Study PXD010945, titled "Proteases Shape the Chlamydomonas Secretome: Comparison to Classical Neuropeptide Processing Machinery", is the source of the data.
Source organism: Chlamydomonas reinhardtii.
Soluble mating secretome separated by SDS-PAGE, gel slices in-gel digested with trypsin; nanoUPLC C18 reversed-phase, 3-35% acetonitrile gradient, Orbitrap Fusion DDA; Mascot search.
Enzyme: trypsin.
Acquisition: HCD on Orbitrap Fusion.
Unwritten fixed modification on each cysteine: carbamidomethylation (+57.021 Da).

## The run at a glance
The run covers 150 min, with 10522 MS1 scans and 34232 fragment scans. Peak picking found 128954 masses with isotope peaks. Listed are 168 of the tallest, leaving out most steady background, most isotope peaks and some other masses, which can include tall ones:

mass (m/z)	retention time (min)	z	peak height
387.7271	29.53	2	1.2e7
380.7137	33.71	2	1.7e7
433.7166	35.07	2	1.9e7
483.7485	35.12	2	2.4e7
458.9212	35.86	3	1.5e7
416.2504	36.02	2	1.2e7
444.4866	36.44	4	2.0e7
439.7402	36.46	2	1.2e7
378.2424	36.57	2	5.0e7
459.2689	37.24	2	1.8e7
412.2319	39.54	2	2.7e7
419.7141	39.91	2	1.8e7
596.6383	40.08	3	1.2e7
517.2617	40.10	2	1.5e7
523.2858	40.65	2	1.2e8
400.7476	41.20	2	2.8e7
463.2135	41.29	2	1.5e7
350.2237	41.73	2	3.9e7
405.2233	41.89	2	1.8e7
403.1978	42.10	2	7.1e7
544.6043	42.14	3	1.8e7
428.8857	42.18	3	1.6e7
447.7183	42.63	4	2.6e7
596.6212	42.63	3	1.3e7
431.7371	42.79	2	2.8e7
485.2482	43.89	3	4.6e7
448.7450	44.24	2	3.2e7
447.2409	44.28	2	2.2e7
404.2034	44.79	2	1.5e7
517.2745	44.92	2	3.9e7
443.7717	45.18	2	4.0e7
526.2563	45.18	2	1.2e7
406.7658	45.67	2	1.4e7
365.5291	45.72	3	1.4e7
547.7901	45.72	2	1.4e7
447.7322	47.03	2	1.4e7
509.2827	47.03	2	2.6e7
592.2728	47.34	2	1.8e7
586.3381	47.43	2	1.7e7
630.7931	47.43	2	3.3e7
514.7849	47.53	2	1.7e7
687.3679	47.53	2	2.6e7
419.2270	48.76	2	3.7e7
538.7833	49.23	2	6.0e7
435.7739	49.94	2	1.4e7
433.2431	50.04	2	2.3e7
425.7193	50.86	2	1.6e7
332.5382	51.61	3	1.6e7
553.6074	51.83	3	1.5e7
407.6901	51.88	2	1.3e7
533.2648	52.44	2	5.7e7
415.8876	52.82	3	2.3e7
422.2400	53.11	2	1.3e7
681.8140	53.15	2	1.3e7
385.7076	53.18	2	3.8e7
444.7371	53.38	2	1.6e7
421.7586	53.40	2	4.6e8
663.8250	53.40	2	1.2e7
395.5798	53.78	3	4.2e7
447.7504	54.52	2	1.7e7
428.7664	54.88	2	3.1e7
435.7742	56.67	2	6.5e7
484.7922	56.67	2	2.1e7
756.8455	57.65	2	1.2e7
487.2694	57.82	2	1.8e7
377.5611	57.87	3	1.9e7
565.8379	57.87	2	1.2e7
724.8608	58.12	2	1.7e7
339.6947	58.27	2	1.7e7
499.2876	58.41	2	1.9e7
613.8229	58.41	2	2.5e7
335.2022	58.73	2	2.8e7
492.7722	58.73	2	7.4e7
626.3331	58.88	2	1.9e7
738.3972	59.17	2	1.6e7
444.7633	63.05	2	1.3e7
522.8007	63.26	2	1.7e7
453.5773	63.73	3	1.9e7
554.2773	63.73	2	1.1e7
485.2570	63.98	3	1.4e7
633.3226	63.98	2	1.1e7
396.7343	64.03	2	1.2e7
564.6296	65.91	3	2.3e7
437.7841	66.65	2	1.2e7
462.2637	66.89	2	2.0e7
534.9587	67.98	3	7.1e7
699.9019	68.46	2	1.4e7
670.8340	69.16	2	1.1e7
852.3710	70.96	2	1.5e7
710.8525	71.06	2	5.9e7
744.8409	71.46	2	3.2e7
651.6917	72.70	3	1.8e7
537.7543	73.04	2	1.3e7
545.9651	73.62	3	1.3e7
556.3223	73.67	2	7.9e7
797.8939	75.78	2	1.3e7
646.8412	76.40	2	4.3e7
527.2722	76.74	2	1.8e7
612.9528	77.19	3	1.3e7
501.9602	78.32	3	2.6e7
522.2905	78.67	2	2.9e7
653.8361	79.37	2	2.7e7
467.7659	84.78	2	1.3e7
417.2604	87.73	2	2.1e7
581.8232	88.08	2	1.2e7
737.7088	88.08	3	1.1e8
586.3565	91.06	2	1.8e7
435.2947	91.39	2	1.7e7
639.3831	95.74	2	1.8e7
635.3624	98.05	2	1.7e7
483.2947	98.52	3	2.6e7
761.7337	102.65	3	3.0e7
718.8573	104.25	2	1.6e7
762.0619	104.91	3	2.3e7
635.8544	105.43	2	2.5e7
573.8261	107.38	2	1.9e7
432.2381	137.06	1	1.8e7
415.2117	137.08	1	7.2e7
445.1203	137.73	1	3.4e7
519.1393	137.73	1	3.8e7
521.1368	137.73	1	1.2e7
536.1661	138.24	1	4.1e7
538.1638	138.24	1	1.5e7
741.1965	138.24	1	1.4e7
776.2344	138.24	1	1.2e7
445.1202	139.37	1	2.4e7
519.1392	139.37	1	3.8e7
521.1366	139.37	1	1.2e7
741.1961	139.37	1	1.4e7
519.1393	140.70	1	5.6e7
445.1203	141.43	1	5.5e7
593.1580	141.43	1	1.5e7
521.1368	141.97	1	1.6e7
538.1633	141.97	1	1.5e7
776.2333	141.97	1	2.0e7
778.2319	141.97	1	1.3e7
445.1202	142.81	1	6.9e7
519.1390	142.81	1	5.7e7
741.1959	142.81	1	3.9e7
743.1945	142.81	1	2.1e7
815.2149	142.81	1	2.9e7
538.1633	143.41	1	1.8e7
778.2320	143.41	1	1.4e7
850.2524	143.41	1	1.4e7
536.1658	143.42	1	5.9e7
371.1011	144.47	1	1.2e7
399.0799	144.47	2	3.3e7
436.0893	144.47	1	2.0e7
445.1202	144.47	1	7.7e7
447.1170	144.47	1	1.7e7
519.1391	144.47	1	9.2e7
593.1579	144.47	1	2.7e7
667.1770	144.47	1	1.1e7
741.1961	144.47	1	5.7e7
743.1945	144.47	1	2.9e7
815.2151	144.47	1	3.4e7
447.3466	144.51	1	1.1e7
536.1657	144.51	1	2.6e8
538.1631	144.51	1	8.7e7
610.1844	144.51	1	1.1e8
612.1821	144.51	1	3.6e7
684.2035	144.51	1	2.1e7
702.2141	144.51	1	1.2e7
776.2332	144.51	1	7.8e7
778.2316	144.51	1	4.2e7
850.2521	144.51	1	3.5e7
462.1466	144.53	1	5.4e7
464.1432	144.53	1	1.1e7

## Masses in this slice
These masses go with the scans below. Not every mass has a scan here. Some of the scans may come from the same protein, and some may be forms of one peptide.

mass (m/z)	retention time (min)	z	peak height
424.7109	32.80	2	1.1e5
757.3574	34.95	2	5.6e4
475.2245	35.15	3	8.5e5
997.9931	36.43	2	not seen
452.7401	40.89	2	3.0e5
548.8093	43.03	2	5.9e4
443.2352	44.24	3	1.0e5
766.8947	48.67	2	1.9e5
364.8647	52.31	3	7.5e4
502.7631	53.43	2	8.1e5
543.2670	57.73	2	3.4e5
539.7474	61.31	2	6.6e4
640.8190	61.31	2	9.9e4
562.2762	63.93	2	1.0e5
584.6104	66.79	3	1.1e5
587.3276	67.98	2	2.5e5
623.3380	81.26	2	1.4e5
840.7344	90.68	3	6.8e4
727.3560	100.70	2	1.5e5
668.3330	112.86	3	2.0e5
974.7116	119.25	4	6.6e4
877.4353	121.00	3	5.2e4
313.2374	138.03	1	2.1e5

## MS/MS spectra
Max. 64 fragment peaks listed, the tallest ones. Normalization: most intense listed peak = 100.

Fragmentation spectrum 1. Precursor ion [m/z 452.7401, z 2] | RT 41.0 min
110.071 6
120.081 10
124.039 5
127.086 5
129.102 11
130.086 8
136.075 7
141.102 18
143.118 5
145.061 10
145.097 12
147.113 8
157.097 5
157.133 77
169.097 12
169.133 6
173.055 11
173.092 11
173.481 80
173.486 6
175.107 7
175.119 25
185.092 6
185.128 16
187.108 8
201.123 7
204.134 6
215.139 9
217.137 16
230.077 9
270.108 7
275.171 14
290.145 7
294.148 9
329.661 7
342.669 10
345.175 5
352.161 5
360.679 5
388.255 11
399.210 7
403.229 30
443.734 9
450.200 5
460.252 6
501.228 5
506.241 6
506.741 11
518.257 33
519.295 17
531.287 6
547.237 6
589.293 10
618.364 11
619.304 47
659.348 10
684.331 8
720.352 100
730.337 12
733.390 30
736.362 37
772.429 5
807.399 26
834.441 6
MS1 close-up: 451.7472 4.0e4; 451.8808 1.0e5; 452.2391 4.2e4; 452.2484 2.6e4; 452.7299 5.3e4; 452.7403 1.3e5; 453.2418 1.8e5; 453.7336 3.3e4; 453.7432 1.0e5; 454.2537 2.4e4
Match: ALTTDIDR
Conf.: 0.99
Not ruled out: nothing close
Source protein: Zinc finger PHD-type domain-containing protein (CHLRE_10g441050v5, A0A2K3DAH9)
Assignments:
mz,ion
720.35,y6
157.13,a2
619.30,y5
518.26,y4
403.23,y3
175.12,y1
185.13,b2
443.73,prec-H2O 2+
290.15,y2
501.23,y4-NH3
360.68,y6 2+
Another precursor seems to contribute: ATDVMIAGK, 2+, precursor 453.24. Ions: y1 147.11, b2 173.09, y2 204.13, y3 275.17, y4 388.26, y5 519.30, y6 618.36, y7 733.39, y8 834.44

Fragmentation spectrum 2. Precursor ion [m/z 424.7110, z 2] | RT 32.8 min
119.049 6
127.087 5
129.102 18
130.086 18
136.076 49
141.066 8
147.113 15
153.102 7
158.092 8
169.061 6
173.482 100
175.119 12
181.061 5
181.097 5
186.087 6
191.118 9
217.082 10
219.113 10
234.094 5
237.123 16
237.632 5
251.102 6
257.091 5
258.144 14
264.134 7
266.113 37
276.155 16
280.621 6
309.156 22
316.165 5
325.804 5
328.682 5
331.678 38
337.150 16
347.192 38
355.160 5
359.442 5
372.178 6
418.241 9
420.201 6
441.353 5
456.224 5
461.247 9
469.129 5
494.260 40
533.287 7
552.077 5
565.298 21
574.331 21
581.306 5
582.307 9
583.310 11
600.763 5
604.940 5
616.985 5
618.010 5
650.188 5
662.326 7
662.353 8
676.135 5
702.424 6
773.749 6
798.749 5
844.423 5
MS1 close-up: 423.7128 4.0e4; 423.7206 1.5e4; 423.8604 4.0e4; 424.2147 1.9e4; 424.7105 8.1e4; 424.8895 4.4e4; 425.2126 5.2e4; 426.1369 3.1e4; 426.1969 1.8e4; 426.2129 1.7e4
Match: EGPAFAEK
Conf.: 0.99
Not ruled out: nothing close
Source protein: CBS domain-containing protein (CHLRE_02g112600v5, A0A2K3E328)
Assignments:
mz,ion
494.26,y4
347.19,y3
331.68,y6 2+
266.11,b3-H2O
565.30,y5
130.09,y1-NH3
129.10,y1-H2O
276.16,y2
337.15,b4-H2O
147.11,y1
258.14,y2-H2O
662.35,y6
169.06,b2-H2O
355.16,b4
316.17,internal PAF

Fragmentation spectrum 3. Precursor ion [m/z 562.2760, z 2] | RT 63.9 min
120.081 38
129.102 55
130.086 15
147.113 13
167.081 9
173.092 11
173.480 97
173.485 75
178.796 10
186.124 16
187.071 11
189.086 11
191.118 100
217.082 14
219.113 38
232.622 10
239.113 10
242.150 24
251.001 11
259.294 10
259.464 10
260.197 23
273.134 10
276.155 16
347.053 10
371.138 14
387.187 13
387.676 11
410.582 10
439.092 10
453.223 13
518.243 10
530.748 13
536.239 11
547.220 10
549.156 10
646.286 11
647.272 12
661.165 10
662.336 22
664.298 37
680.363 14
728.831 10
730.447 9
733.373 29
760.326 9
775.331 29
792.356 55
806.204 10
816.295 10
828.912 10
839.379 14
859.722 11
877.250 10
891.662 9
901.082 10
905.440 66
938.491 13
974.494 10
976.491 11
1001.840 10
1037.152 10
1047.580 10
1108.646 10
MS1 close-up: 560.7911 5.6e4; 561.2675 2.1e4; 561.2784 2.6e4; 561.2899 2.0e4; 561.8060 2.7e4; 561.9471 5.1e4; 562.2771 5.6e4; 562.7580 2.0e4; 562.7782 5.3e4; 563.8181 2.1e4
Match: AFLQQMEEK
Conf.: 0.99
Not ruled out: nothing close
Source protein: CBS domain-containing protein (CHLRE_02g112600v5, A0A2K3E328)
Assignments:
mz,ion
191.12,a2
905.44,y7
129.10,y1-H2O
792.36,y6
219.11,b2
120.08,imm. F
664.30,y5
775.33,y6-NH3
276.16,y2
130.09,y1-NH3
147.11,y1
453.22,y7 2+
387.19,y3-H2O
647.27,y5-NH3
646.29,y5-H2O
536.24,y4
387.68,y6-H2O 2+
518.24,y8-NH3 2+

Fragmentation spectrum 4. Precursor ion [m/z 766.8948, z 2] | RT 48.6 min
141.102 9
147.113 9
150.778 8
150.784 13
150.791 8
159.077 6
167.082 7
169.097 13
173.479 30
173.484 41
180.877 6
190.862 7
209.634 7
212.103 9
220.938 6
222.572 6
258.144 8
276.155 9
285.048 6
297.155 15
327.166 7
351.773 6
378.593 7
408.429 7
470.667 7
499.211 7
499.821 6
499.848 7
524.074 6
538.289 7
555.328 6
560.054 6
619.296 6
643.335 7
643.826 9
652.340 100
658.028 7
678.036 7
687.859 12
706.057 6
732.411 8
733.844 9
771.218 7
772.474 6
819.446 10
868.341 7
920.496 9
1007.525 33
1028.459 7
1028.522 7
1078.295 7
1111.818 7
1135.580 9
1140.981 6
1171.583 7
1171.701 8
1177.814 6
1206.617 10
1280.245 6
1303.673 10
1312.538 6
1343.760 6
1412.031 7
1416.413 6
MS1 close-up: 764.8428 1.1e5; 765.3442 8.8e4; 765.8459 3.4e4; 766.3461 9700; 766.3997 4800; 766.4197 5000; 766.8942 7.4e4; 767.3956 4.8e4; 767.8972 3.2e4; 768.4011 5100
Match: no reliable match

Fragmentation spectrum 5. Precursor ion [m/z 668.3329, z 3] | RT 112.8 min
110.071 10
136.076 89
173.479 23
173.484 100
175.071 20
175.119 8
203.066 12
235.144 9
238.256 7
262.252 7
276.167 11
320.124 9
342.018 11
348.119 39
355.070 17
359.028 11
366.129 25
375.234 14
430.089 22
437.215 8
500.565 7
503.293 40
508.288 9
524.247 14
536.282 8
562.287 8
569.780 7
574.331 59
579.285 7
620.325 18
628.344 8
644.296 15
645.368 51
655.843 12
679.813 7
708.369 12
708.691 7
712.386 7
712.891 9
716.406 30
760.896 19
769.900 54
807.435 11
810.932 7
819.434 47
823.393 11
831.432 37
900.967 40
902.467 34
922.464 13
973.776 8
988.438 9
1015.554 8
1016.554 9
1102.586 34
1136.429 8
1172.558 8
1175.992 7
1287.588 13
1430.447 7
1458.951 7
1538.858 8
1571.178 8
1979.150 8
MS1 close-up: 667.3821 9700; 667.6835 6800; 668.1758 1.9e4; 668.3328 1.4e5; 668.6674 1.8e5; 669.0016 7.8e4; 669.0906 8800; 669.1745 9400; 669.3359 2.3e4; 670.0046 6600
Match: DSYVDLAHSLADAAAQVTR
Conf.: 0.99
Not ruled out: nothing close
Source protein: histidinol-phosphatase (CHLRE_17g723550v5, A8J6J4)
Assignments:
mz,ion
136.08,imm. Y
574.33,y5
769.90,y15 2+
645.37,y6
819.43,y16 2+
900.97,y17 2+
503.29,y4
348.12,b3-H2O
831.43,y8
902.47,y9
1102.59,y11
716.41,y7
366.13,b3
175.07,a2
760.90,y15-H2O 2+
620.33,y12 2+
644.30,b12 2+
375.23,y3
1287.59,b12
203.07,b2
655.84,y13 2+
276.17,y2
110.07,imm. H
988.44,b9
1016.55,y10 isotope
712.89,y14 2+ isotope
628.34,y6-NH3
1015.55,y10
175.12,y1
1172.56,b11
437.22,internal DLAH
712.39,y14 2+
679.81,b13 2+

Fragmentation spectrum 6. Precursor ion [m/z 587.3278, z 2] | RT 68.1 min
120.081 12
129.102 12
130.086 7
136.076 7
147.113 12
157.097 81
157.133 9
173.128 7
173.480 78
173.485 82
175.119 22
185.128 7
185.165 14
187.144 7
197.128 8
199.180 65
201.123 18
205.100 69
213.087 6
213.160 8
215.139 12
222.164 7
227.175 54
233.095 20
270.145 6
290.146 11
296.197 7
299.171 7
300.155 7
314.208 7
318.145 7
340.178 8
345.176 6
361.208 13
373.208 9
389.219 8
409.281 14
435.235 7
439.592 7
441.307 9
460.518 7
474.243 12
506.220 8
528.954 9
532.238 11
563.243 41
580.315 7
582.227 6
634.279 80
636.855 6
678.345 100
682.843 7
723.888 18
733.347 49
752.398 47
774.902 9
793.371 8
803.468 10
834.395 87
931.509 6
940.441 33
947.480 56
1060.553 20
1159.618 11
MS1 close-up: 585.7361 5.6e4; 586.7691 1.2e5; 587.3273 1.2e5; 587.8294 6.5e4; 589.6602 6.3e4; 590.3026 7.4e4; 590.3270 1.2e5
Match: LLITVAGSEDR
Conf.: 0.99
Not ruled out: nothing close
Source protein: CBS domain-containing protein (CHLRE_02g112600v5, A0A2K3E328)
Assignments:
mz,ion
834.40,y8
634.28,y6
199.18,a2
947.48,y9
227.18,b2
733.35,y7
563.24,y5
175.12,y1
474.24,y9 2+
290.15,y2
441.31,b4
506.22,y4
296.20,internal ITV-H2O
314.21,internal ITV
Another precursor seems to contribute: TMFDPGYVDK, 2+, precursor 586.77. Ions: y1 147.11, b2 233.10, y3 361.21, y6 678.35, y7 793.37, y8 940.44

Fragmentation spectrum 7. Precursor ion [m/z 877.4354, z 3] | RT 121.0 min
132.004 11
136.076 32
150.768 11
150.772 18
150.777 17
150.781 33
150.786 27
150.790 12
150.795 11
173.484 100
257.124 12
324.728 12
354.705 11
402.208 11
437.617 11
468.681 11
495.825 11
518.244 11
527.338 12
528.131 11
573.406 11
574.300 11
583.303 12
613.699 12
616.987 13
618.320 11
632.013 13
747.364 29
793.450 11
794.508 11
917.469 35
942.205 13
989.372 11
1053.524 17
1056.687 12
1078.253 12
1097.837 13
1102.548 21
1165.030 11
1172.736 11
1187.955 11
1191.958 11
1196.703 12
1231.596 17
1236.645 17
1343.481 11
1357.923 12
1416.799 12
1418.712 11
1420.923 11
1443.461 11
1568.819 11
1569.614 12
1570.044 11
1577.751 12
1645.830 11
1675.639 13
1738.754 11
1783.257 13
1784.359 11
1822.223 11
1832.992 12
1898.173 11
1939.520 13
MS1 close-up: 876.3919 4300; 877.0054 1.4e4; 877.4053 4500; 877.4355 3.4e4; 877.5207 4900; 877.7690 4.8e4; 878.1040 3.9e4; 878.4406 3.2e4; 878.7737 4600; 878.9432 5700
Match: FGGAAAGPFYLLAYEGQGLEDNTLR
Conf.: 0.90
Not ruled out: nothing close
Source protein: Pherophorin domain-containing protein (CHLRE_06g308050v5, A0A2K3DRG8)
Assignments:
mz,ion
917.47,y8
136.08,imm. Y
747.36,y6
1102.55,y10
1231.60,y11
1236.65,b13
618.32,y5

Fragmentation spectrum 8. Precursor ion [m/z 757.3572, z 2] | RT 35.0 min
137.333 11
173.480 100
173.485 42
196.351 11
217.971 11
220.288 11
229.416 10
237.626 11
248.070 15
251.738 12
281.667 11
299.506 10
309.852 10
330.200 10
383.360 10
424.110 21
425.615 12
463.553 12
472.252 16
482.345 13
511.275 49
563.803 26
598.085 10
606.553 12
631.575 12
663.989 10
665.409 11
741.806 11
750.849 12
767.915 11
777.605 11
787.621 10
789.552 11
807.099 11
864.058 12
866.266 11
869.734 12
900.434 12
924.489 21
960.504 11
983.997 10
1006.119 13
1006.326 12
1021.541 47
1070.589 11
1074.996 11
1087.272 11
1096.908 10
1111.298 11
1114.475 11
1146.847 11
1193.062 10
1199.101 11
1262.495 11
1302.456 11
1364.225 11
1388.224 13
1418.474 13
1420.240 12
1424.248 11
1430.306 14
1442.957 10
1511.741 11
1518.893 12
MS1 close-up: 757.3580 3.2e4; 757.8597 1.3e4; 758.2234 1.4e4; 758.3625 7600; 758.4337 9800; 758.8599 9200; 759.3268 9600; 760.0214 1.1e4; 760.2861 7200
Match: SCSASPPAAAAAPAER
Conf.: 0.90
Not ruled out: nothing close
Source protein: VWFA domain-containing protein (CHLRE_13g589450v5, A0A2K3D0Z6)
Assignments:
mz,ion
511.28,y11 2+
1021.54,y11
924.49,y10
472.25,y4
248.07,b2

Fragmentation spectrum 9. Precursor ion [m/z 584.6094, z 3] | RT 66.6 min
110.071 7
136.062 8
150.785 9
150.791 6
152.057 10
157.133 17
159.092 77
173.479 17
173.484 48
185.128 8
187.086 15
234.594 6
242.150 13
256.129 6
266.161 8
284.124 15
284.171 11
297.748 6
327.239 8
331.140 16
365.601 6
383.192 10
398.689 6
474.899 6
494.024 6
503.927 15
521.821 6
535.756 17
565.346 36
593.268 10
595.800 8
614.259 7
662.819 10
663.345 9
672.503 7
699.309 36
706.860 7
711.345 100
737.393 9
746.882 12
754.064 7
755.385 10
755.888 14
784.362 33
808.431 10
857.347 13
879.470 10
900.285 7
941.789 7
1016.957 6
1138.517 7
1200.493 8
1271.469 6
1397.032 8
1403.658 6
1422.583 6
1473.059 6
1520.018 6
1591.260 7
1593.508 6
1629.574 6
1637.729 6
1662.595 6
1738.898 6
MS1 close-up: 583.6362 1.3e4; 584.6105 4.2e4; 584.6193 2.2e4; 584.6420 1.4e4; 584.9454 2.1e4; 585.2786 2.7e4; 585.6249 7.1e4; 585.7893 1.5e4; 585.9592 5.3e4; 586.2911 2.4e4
Match: SGWPGEVCAAGDPALHK
Conf.: 0.99
Not ruled out: nothing close
Source protein: histidinol-phosphatase (CHLRE_17g723550v5, A8J6J4)
Assignments:
mz,ion
711.35,y14 2+
159.09,imm. W
565.35,y5
331.14,b3
284.12,internal PGE
284.17,y2
383.19,internal PGEV
879.47,y9
662.82,y13 2+
808.43,y8
663.35,y6-NH3
737.39,y7
266.16,y2-H2O
110.07,imm. H
614.26,b6

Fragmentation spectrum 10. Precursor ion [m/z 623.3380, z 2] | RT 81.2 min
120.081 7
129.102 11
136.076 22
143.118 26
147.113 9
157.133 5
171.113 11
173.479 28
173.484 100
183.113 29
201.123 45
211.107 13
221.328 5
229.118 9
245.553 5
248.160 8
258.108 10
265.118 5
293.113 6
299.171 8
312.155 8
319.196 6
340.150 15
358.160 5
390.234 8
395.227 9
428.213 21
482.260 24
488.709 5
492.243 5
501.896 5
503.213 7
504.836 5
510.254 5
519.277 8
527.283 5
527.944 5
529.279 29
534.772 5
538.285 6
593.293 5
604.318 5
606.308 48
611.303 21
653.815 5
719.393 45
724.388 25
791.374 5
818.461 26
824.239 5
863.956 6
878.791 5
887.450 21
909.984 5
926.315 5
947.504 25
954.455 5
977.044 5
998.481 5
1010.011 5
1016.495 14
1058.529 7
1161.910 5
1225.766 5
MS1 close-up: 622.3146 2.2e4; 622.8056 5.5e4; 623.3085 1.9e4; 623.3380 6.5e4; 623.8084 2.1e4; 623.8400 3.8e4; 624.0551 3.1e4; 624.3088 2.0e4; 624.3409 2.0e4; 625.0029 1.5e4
Match: GLQEVLSEATAK
Conf.: 0.99
Not ruled out: nothing close
Source protein: CBS domain-containing protein (CHLRE_02g112600v5, A0A2K3E328)
Assignments:
mz,ion
606.31,y6
201.12,y2-NH3
719.39,y7
529.28,y10-H2O 2+
143.12,a2
818.46,y8
947.50,y9
428.21,b4
171.11,b2
129.10,y1-H2O
147.11,y1
519.28,y5
299.17,b3
390.23,y4
1058.53,y10-NH3
538.29,y10 2+
319.20,y3
527.28,b5
510.25,b5-NH3
Another precursor seems to contribute: EVEYLESFTK, 2+, precursor 622.81. Ions: b2 229.12, y2 248.16, b3 358.16, y3 395.23, y4 482.26, y5 611.30, y6 724.39, y7 887.45, y8 1016.50

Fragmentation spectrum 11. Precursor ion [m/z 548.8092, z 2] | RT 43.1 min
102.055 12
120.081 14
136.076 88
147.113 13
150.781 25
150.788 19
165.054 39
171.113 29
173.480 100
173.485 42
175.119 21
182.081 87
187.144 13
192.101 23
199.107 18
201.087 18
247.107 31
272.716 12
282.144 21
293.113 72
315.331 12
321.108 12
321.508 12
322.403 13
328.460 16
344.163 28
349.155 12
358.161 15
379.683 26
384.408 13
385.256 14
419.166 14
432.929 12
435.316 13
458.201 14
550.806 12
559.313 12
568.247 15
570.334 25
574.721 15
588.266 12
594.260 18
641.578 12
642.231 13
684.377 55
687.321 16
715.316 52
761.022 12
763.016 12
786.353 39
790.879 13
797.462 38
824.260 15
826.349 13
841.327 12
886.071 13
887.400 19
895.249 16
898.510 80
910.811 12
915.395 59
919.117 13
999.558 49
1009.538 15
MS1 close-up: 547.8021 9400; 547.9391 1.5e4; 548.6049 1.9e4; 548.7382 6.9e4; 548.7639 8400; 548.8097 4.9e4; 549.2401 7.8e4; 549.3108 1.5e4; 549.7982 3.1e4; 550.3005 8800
Match: PTTLNGQPLR
Conf.: 0.99
Not ruled out: nothing close
Source protein: histidinol-phosphatase (CHLRE_17g723550v5, A8J6J4)
Assignments:
mz,ion
898.51,y8
684.38,y6
999.56,y9
797.46,y7
171.11,a2
570.33,y5
175.12,y1
282.14,b3-H2O
199.11,b2
385.26,y3

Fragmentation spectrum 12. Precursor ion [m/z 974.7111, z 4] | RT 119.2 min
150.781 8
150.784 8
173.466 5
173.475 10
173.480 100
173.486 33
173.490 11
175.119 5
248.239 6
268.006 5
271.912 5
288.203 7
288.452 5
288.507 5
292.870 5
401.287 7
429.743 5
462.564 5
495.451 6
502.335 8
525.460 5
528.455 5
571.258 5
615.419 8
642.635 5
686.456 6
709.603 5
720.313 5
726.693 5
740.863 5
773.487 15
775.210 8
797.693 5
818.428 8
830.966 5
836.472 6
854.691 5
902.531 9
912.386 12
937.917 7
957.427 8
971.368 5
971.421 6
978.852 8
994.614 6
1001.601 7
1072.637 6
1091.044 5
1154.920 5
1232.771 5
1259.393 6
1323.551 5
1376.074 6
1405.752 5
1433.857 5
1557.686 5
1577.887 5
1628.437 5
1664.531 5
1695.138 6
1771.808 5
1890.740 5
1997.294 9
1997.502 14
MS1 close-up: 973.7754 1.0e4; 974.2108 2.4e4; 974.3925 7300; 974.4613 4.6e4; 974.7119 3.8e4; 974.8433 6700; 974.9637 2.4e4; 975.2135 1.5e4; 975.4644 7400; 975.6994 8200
Match: no peptide assigned

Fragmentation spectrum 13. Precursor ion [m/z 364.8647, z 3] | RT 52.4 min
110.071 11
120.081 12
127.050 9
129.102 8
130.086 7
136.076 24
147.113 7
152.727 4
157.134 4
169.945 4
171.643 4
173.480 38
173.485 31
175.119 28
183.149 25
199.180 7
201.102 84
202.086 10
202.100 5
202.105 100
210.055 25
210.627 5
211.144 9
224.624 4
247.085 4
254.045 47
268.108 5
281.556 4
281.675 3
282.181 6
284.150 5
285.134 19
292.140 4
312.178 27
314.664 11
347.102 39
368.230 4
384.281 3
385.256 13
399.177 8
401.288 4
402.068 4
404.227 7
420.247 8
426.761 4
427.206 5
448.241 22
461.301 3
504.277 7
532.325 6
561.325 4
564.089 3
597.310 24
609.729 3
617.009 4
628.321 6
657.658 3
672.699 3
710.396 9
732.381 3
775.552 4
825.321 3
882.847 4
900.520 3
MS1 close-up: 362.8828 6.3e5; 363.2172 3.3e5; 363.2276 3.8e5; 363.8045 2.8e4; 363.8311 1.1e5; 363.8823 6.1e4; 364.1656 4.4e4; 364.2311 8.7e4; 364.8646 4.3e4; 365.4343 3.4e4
Match: GDLPIAVDHR
Conf.: 0.90
Not ruled out: nothing close
Source protein: Parkin-co-regulated gene product (PACRG, B1B601)
Assignments:
mz,ion
175.12,y1
312.18,y2
597.31,y5
110.07,imm. H
710.40,y6
404.23,y7 2+
427.21,y3

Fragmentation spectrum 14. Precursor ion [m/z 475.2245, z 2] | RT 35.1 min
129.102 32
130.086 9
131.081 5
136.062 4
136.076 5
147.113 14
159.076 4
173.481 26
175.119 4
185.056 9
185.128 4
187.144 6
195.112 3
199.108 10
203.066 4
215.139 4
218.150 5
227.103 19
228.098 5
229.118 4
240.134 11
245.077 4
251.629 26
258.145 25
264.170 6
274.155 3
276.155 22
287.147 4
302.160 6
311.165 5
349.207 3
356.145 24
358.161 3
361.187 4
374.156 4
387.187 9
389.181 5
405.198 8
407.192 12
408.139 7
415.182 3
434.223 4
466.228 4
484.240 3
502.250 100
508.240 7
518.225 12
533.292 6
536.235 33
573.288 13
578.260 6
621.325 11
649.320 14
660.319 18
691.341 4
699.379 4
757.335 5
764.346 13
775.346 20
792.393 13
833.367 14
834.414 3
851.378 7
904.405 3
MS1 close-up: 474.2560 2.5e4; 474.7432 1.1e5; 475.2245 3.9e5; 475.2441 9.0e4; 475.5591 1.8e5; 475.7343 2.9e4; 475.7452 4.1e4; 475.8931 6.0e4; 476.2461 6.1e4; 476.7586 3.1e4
Match: SAVMEADAR
Conf.: 0.75
Not ruled out: nothing close
Source protein: Elongation factor Tu, chloroplastic (CHLRE_13g564950v5, A0A2K3CZ67), if the peptide is right
Assignments:
mz,ion
258.15,b3
518.23,b5
240.13,b3-H2O
387.19,y7-H2O 2+
389.18,b4
131.08,a2
361.19,y3
159.08,b2
175.12,y1
Another precursor seems to contribute: KYDEIDSAPEEK, 3+, precursor 475.22. Ions: y1 147.11, y2 276.16, y3 405.20, b3 407.19, y4 502.25, b4 536.24, y5 573.29, b5 649.32, y6 660.32, b6 764.35, y7 775.35, b7 851.38

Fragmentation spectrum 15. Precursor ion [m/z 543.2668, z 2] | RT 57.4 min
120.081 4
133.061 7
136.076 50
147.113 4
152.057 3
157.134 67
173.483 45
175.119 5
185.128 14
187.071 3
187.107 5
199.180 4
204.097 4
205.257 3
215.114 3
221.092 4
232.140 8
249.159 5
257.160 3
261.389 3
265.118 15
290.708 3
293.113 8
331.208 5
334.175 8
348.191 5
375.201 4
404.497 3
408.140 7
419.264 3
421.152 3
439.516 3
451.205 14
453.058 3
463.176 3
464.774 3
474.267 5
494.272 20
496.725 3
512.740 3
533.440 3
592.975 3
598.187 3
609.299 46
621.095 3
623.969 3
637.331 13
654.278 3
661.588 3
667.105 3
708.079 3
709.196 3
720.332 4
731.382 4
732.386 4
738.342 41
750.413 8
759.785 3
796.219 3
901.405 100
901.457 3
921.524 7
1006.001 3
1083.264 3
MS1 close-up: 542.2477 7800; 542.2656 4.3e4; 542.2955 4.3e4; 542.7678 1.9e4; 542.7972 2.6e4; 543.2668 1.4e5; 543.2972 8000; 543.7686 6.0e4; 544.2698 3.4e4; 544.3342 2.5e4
Match: AIYEDYVGR
Conf.: 0.99
Not ruled out: nothing close
Source protein: Zinc finger PHD-type domain-containing protein (CHLRE_10g441050v5, A0A2K3DAH9)
Assignments:
mz,ion
901.41,y7
157.13,a2
136.08,imm. Y
609.30,y5
738.34,y6
494.27,y4
265.12,internal YE-CO
451.21,y7 2+
185.13,b2
293.11,internal YE
232.14,y2
408.14,internal YED
175.12,y1
348.19,b3
331.21,y3
720.33,y6-H2O
215.11,y2-NH3
Another precursor seems to contribute: YGIIYAGAQK, 2+, precursor 542.30. Ions: y1 147.11, b2 221.09, b3 334.18, y5 474.27, y6 637.33, y7 750.41

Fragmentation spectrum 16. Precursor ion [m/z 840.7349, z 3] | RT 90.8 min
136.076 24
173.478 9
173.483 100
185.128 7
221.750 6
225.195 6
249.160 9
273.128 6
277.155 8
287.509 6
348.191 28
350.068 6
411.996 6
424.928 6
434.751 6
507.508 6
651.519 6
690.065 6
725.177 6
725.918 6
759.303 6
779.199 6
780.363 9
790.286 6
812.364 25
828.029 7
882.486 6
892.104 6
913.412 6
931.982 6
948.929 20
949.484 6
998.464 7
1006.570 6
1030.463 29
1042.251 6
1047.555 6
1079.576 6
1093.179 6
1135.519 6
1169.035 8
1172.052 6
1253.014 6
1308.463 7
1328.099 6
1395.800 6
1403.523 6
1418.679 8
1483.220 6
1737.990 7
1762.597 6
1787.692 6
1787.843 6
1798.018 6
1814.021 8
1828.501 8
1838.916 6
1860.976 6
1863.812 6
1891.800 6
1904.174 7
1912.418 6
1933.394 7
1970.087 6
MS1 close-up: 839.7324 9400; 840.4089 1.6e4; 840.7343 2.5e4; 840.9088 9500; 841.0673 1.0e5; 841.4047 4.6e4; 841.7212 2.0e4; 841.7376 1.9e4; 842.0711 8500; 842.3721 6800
Match: LAYLYATTPHM[Oxidation]FSGESEVAFNR
Conf.: 0.90
Not ruled out: nothing close
Source protein: histidinol-phosphatase (CHLRE_17g723550v5, A8J6J4)
Assignments:
mz,ion
1030.46,y18 2+
348.19,b3
812.36,y14 2+
136.08,imm. Y
948.93,y17 2+
780.36,y14-CH4SO 2+
185.13,b2
998.46,b18-H2O 2+
913.41,y16 2+

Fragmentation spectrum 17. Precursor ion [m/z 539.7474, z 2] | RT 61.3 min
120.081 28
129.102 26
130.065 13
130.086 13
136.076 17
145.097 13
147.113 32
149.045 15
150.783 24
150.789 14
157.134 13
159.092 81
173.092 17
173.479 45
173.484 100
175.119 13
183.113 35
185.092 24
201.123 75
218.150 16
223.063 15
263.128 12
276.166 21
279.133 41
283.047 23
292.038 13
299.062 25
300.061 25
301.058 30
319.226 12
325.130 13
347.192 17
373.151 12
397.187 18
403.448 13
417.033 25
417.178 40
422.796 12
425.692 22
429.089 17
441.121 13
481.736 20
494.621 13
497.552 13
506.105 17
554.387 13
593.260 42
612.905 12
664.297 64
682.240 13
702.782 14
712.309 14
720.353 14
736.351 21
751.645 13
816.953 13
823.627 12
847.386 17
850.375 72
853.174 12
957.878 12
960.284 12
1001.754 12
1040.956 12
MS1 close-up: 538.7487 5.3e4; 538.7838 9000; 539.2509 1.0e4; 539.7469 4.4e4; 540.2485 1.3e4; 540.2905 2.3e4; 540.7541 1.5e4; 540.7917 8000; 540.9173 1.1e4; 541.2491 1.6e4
Match: EVWADMEAK
Conf.: 0.99
Not ruled out: nothing close
Source protein: VWFA domain-containing protein (CHLRE_13g589450v5, A0A2K3D0Z6)
Assignments:
mz,ion
159.09,imm. W
201.12,a2
850.38,y7
664.30,y6
593.26,y5
417.18,y7-NH3 2+
147.11,y1
129.10,y1-H2O
425.69,y7 2+
397.19,b3-H2O
347.19,y3
218.15,y2
130.09,y1-NH3
373.15,internal WAD

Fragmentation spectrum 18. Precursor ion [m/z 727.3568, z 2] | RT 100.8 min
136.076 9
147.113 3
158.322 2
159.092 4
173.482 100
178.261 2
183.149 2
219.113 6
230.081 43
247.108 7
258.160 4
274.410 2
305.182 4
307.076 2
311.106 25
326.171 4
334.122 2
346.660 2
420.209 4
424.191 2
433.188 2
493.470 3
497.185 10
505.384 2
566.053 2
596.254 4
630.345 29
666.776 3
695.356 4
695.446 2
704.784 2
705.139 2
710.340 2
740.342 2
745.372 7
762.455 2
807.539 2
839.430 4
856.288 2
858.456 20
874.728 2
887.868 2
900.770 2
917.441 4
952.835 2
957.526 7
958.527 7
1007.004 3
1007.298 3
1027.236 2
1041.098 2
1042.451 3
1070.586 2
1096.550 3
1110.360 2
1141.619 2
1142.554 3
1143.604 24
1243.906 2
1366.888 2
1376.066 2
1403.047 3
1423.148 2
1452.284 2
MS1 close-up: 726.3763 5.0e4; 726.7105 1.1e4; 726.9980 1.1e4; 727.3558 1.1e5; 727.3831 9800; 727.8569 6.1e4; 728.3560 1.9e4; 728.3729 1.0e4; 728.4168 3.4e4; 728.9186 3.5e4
Match: YM[Oxidation]WVLDPIDGTK
Conf.: 0.99
Not ruled out: nothing close
Source protein: histidinol-phosphatase (CHLRE_17g723550v5, A8J6J4)
Assignments:
mz,ion
630.35,y6
311.11,b2
1143.60,y10
858.46,y8
497.19,b3
136.08,imm. Y
958.53,y9 isotope
957.53,y9
745.37,y7
247.11,b2-CH4SO
596.25,b4
420.21,y4
695.36,prec-CH4SO 2+
305.18,y3
159.09,imm. W
326.17,internal LDP
147.11,y1
1142.55,b10-CH4SO
433.19,b3-CH4SO

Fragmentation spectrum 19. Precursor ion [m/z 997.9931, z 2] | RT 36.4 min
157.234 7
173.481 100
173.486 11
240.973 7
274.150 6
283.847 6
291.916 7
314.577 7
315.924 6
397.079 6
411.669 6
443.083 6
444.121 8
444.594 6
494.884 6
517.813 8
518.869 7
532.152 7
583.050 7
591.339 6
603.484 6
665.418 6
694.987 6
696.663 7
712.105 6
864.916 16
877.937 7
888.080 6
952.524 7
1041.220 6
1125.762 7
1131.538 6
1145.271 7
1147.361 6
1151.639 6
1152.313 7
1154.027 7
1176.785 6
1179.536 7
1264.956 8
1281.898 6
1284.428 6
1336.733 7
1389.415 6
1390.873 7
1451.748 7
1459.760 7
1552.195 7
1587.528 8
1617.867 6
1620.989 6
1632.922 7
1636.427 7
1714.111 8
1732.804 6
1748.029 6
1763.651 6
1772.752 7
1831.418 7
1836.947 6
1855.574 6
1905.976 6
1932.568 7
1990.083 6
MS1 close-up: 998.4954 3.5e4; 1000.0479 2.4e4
Match: unassigned

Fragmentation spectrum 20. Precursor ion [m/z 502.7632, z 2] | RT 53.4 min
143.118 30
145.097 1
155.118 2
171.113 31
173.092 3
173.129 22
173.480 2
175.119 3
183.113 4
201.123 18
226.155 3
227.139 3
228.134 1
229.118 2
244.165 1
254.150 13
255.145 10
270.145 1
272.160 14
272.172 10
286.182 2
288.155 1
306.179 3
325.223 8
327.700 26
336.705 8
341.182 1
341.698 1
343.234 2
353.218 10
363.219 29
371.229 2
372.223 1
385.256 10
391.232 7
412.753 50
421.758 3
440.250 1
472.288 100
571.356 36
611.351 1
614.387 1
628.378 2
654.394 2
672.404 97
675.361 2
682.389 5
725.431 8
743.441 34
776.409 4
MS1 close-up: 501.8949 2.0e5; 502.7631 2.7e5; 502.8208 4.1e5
Match: DITCQIVR
Conf.: 0.90
Not ruled out: nothing close
Source protein: Large ribosomal subunit protein uL18 C-terminal eukaryotes domain-containing protein (CHLRE_14g621450v5, A8HP55)
Assignments:
mz,ion
201.12,a2
776.41,y6
175.12,y1
229.12,b2
675.36,y5

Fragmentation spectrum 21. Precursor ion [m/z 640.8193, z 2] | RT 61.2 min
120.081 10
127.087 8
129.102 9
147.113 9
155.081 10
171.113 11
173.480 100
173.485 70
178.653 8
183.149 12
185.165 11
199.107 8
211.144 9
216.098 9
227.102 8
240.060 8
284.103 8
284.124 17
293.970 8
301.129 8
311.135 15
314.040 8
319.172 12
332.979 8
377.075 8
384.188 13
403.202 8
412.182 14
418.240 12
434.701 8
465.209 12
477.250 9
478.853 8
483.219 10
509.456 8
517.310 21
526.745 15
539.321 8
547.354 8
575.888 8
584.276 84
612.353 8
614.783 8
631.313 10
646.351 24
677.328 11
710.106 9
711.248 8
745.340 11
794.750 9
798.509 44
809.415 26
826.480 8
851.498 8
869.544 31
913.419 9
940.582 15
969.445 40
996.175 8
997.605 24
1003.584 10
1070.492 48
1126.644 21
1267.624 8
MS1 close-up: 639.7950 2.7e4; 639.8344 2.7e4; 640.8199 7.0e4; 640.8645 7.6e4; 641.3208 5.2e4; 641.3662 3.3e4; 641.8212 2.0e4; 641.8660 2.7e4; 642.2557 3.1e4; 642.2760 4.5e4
Match: LPTCYEVVSGR
Conf.: 0.99
Not ruled out: nothing close
Source protein: Zinc finger PHD-type domain-containing protein (CHLRE_10g441050v5, A0A2K3DAH9)
Assignments:
mz,ion
584.28,y10 2+
1070.49,y9
969.45,y8
809.42,y7
646.35,y6
517.31,y5
526.75,y9-H2O 2+
418.24,y4
319.17,y3
183.15,a2
211.14,b2
Another precursor seems to contribute: GPEGAAPQTVLIK, 2+, precursor 640.86. Ions: y1 147.11, b2 155.08, b3 284.12, b5 412.18, b6 483.22, y7 798.51, y8 869.54, y9 940.58, y10 997.61, y11 1126.64

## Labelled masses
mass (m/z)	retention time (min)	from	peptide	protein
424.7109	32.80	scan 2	EGPAFAEK	CBS domain-containing protein (A0A2K3E328)
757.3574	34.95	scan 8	SCSASPPAAAAAPAER	VWFA domain-containing protein (A0A2K3D0Z6)
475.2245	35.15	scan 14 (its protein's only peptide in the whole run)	SAVMEADAR (uncertain)	Elongation factor Tu, chloroplastic (A0A2K3CZ67), if the peptide is right (rests on one peptide)
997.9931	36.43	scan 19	no label	-
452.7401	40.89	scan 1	ALTTDIDR	Zinc finger PHD-type domain-containing protein (A0A2K3DAH9)
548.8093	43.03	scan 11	PTTLNGQPLR	histidinol-phosphatase (A8J6J4)
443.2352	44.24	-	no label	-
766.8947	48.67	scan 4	no label	-
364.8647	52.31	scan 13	GDLPIAVDHR	PACRG
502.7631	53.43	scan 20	DITCQIVR	Large ribosomal subunit protein uL18 C-terminal eukaryotes domain-containing protein (A8HP55)
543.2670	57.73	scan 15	AIYEDYVGR	Zinc finger PHD-type domain-containing protein (A0A2K3DAH9)
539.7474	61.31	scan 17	EVWADMEAK	VWFA domain-containing protein (A0A2K3D0Z6)
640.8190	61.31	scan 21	LPTCYEVVSGR	Zinc finger PHD-type domain-containing protein (A0A2K3DAH9)
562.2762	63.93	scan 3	AFLQQMEEK	CBS domain-containing protein (A0A2K3E328)
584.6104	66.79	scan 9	SGWPGEVCAAGDPALHK	histidinol-phosphatase (A8J6J4)
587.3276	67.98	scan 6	LLITVAGSEDR	CBS domain-containing protein (A0A2K3E328)
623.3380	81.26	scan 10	GLQEVLSEATAK	CBS domain-containing protein (A0A2K3E328)
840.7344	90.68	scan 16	LAYLYATTPHM[Oxidation]FSGESEVAFNR	histidinol-phosphatase (A8J6J4)
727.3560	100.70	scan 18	YM[Oxidation]WVLDPIDGTK	histidinol-phosphatase (A8J6J4)
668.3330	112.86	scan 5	DSYVDLAHSLADAAAQVTR	histidinol-phosphatase (A8J6J4)
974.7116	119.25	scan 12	no label	-
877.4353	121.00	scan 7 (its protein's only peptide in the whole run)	FGGAAAGPFYLLAYEGQGLEDNTLR	Pherophorin domain-containing protein (A0A2K3DRG8) (rests on one peptide)
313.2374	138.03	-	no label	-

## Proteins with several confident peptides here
- Scans 1, 15 and 21: 3 peptides of Zinc finger PHD-type domain-containing protein (CHLRE_10g441050v5, A0A2K3DAH9). These scans cover residues 7-15, 22-29 and 121-131 of its 236 residues.
- Scans 2, 3, 6 and 10: 4 peptides of CBS domain-containing protein (CHLRE_02g112600v5, A0A2K3E328). These scans cover residues 2-13, 90-98 and 116-134 of its 442 residues.
- Scans 5, 9, 11, 16 and 18: 5 peptides of histidinol-phosphatase (CHLRE_17g723550v5, A8J6J4). These scans cover residues 42-60, 119-130, 172-181, 190-211 and 284-300 of its 310 residues.
- Scans 8 and 17: 2 peptides of VWFA domain-containing protein (CHLRE_13g589450v5, A0A2K3D0Z6). These scans cover residues 905-920 and 1003-1011 of its 1042 residues.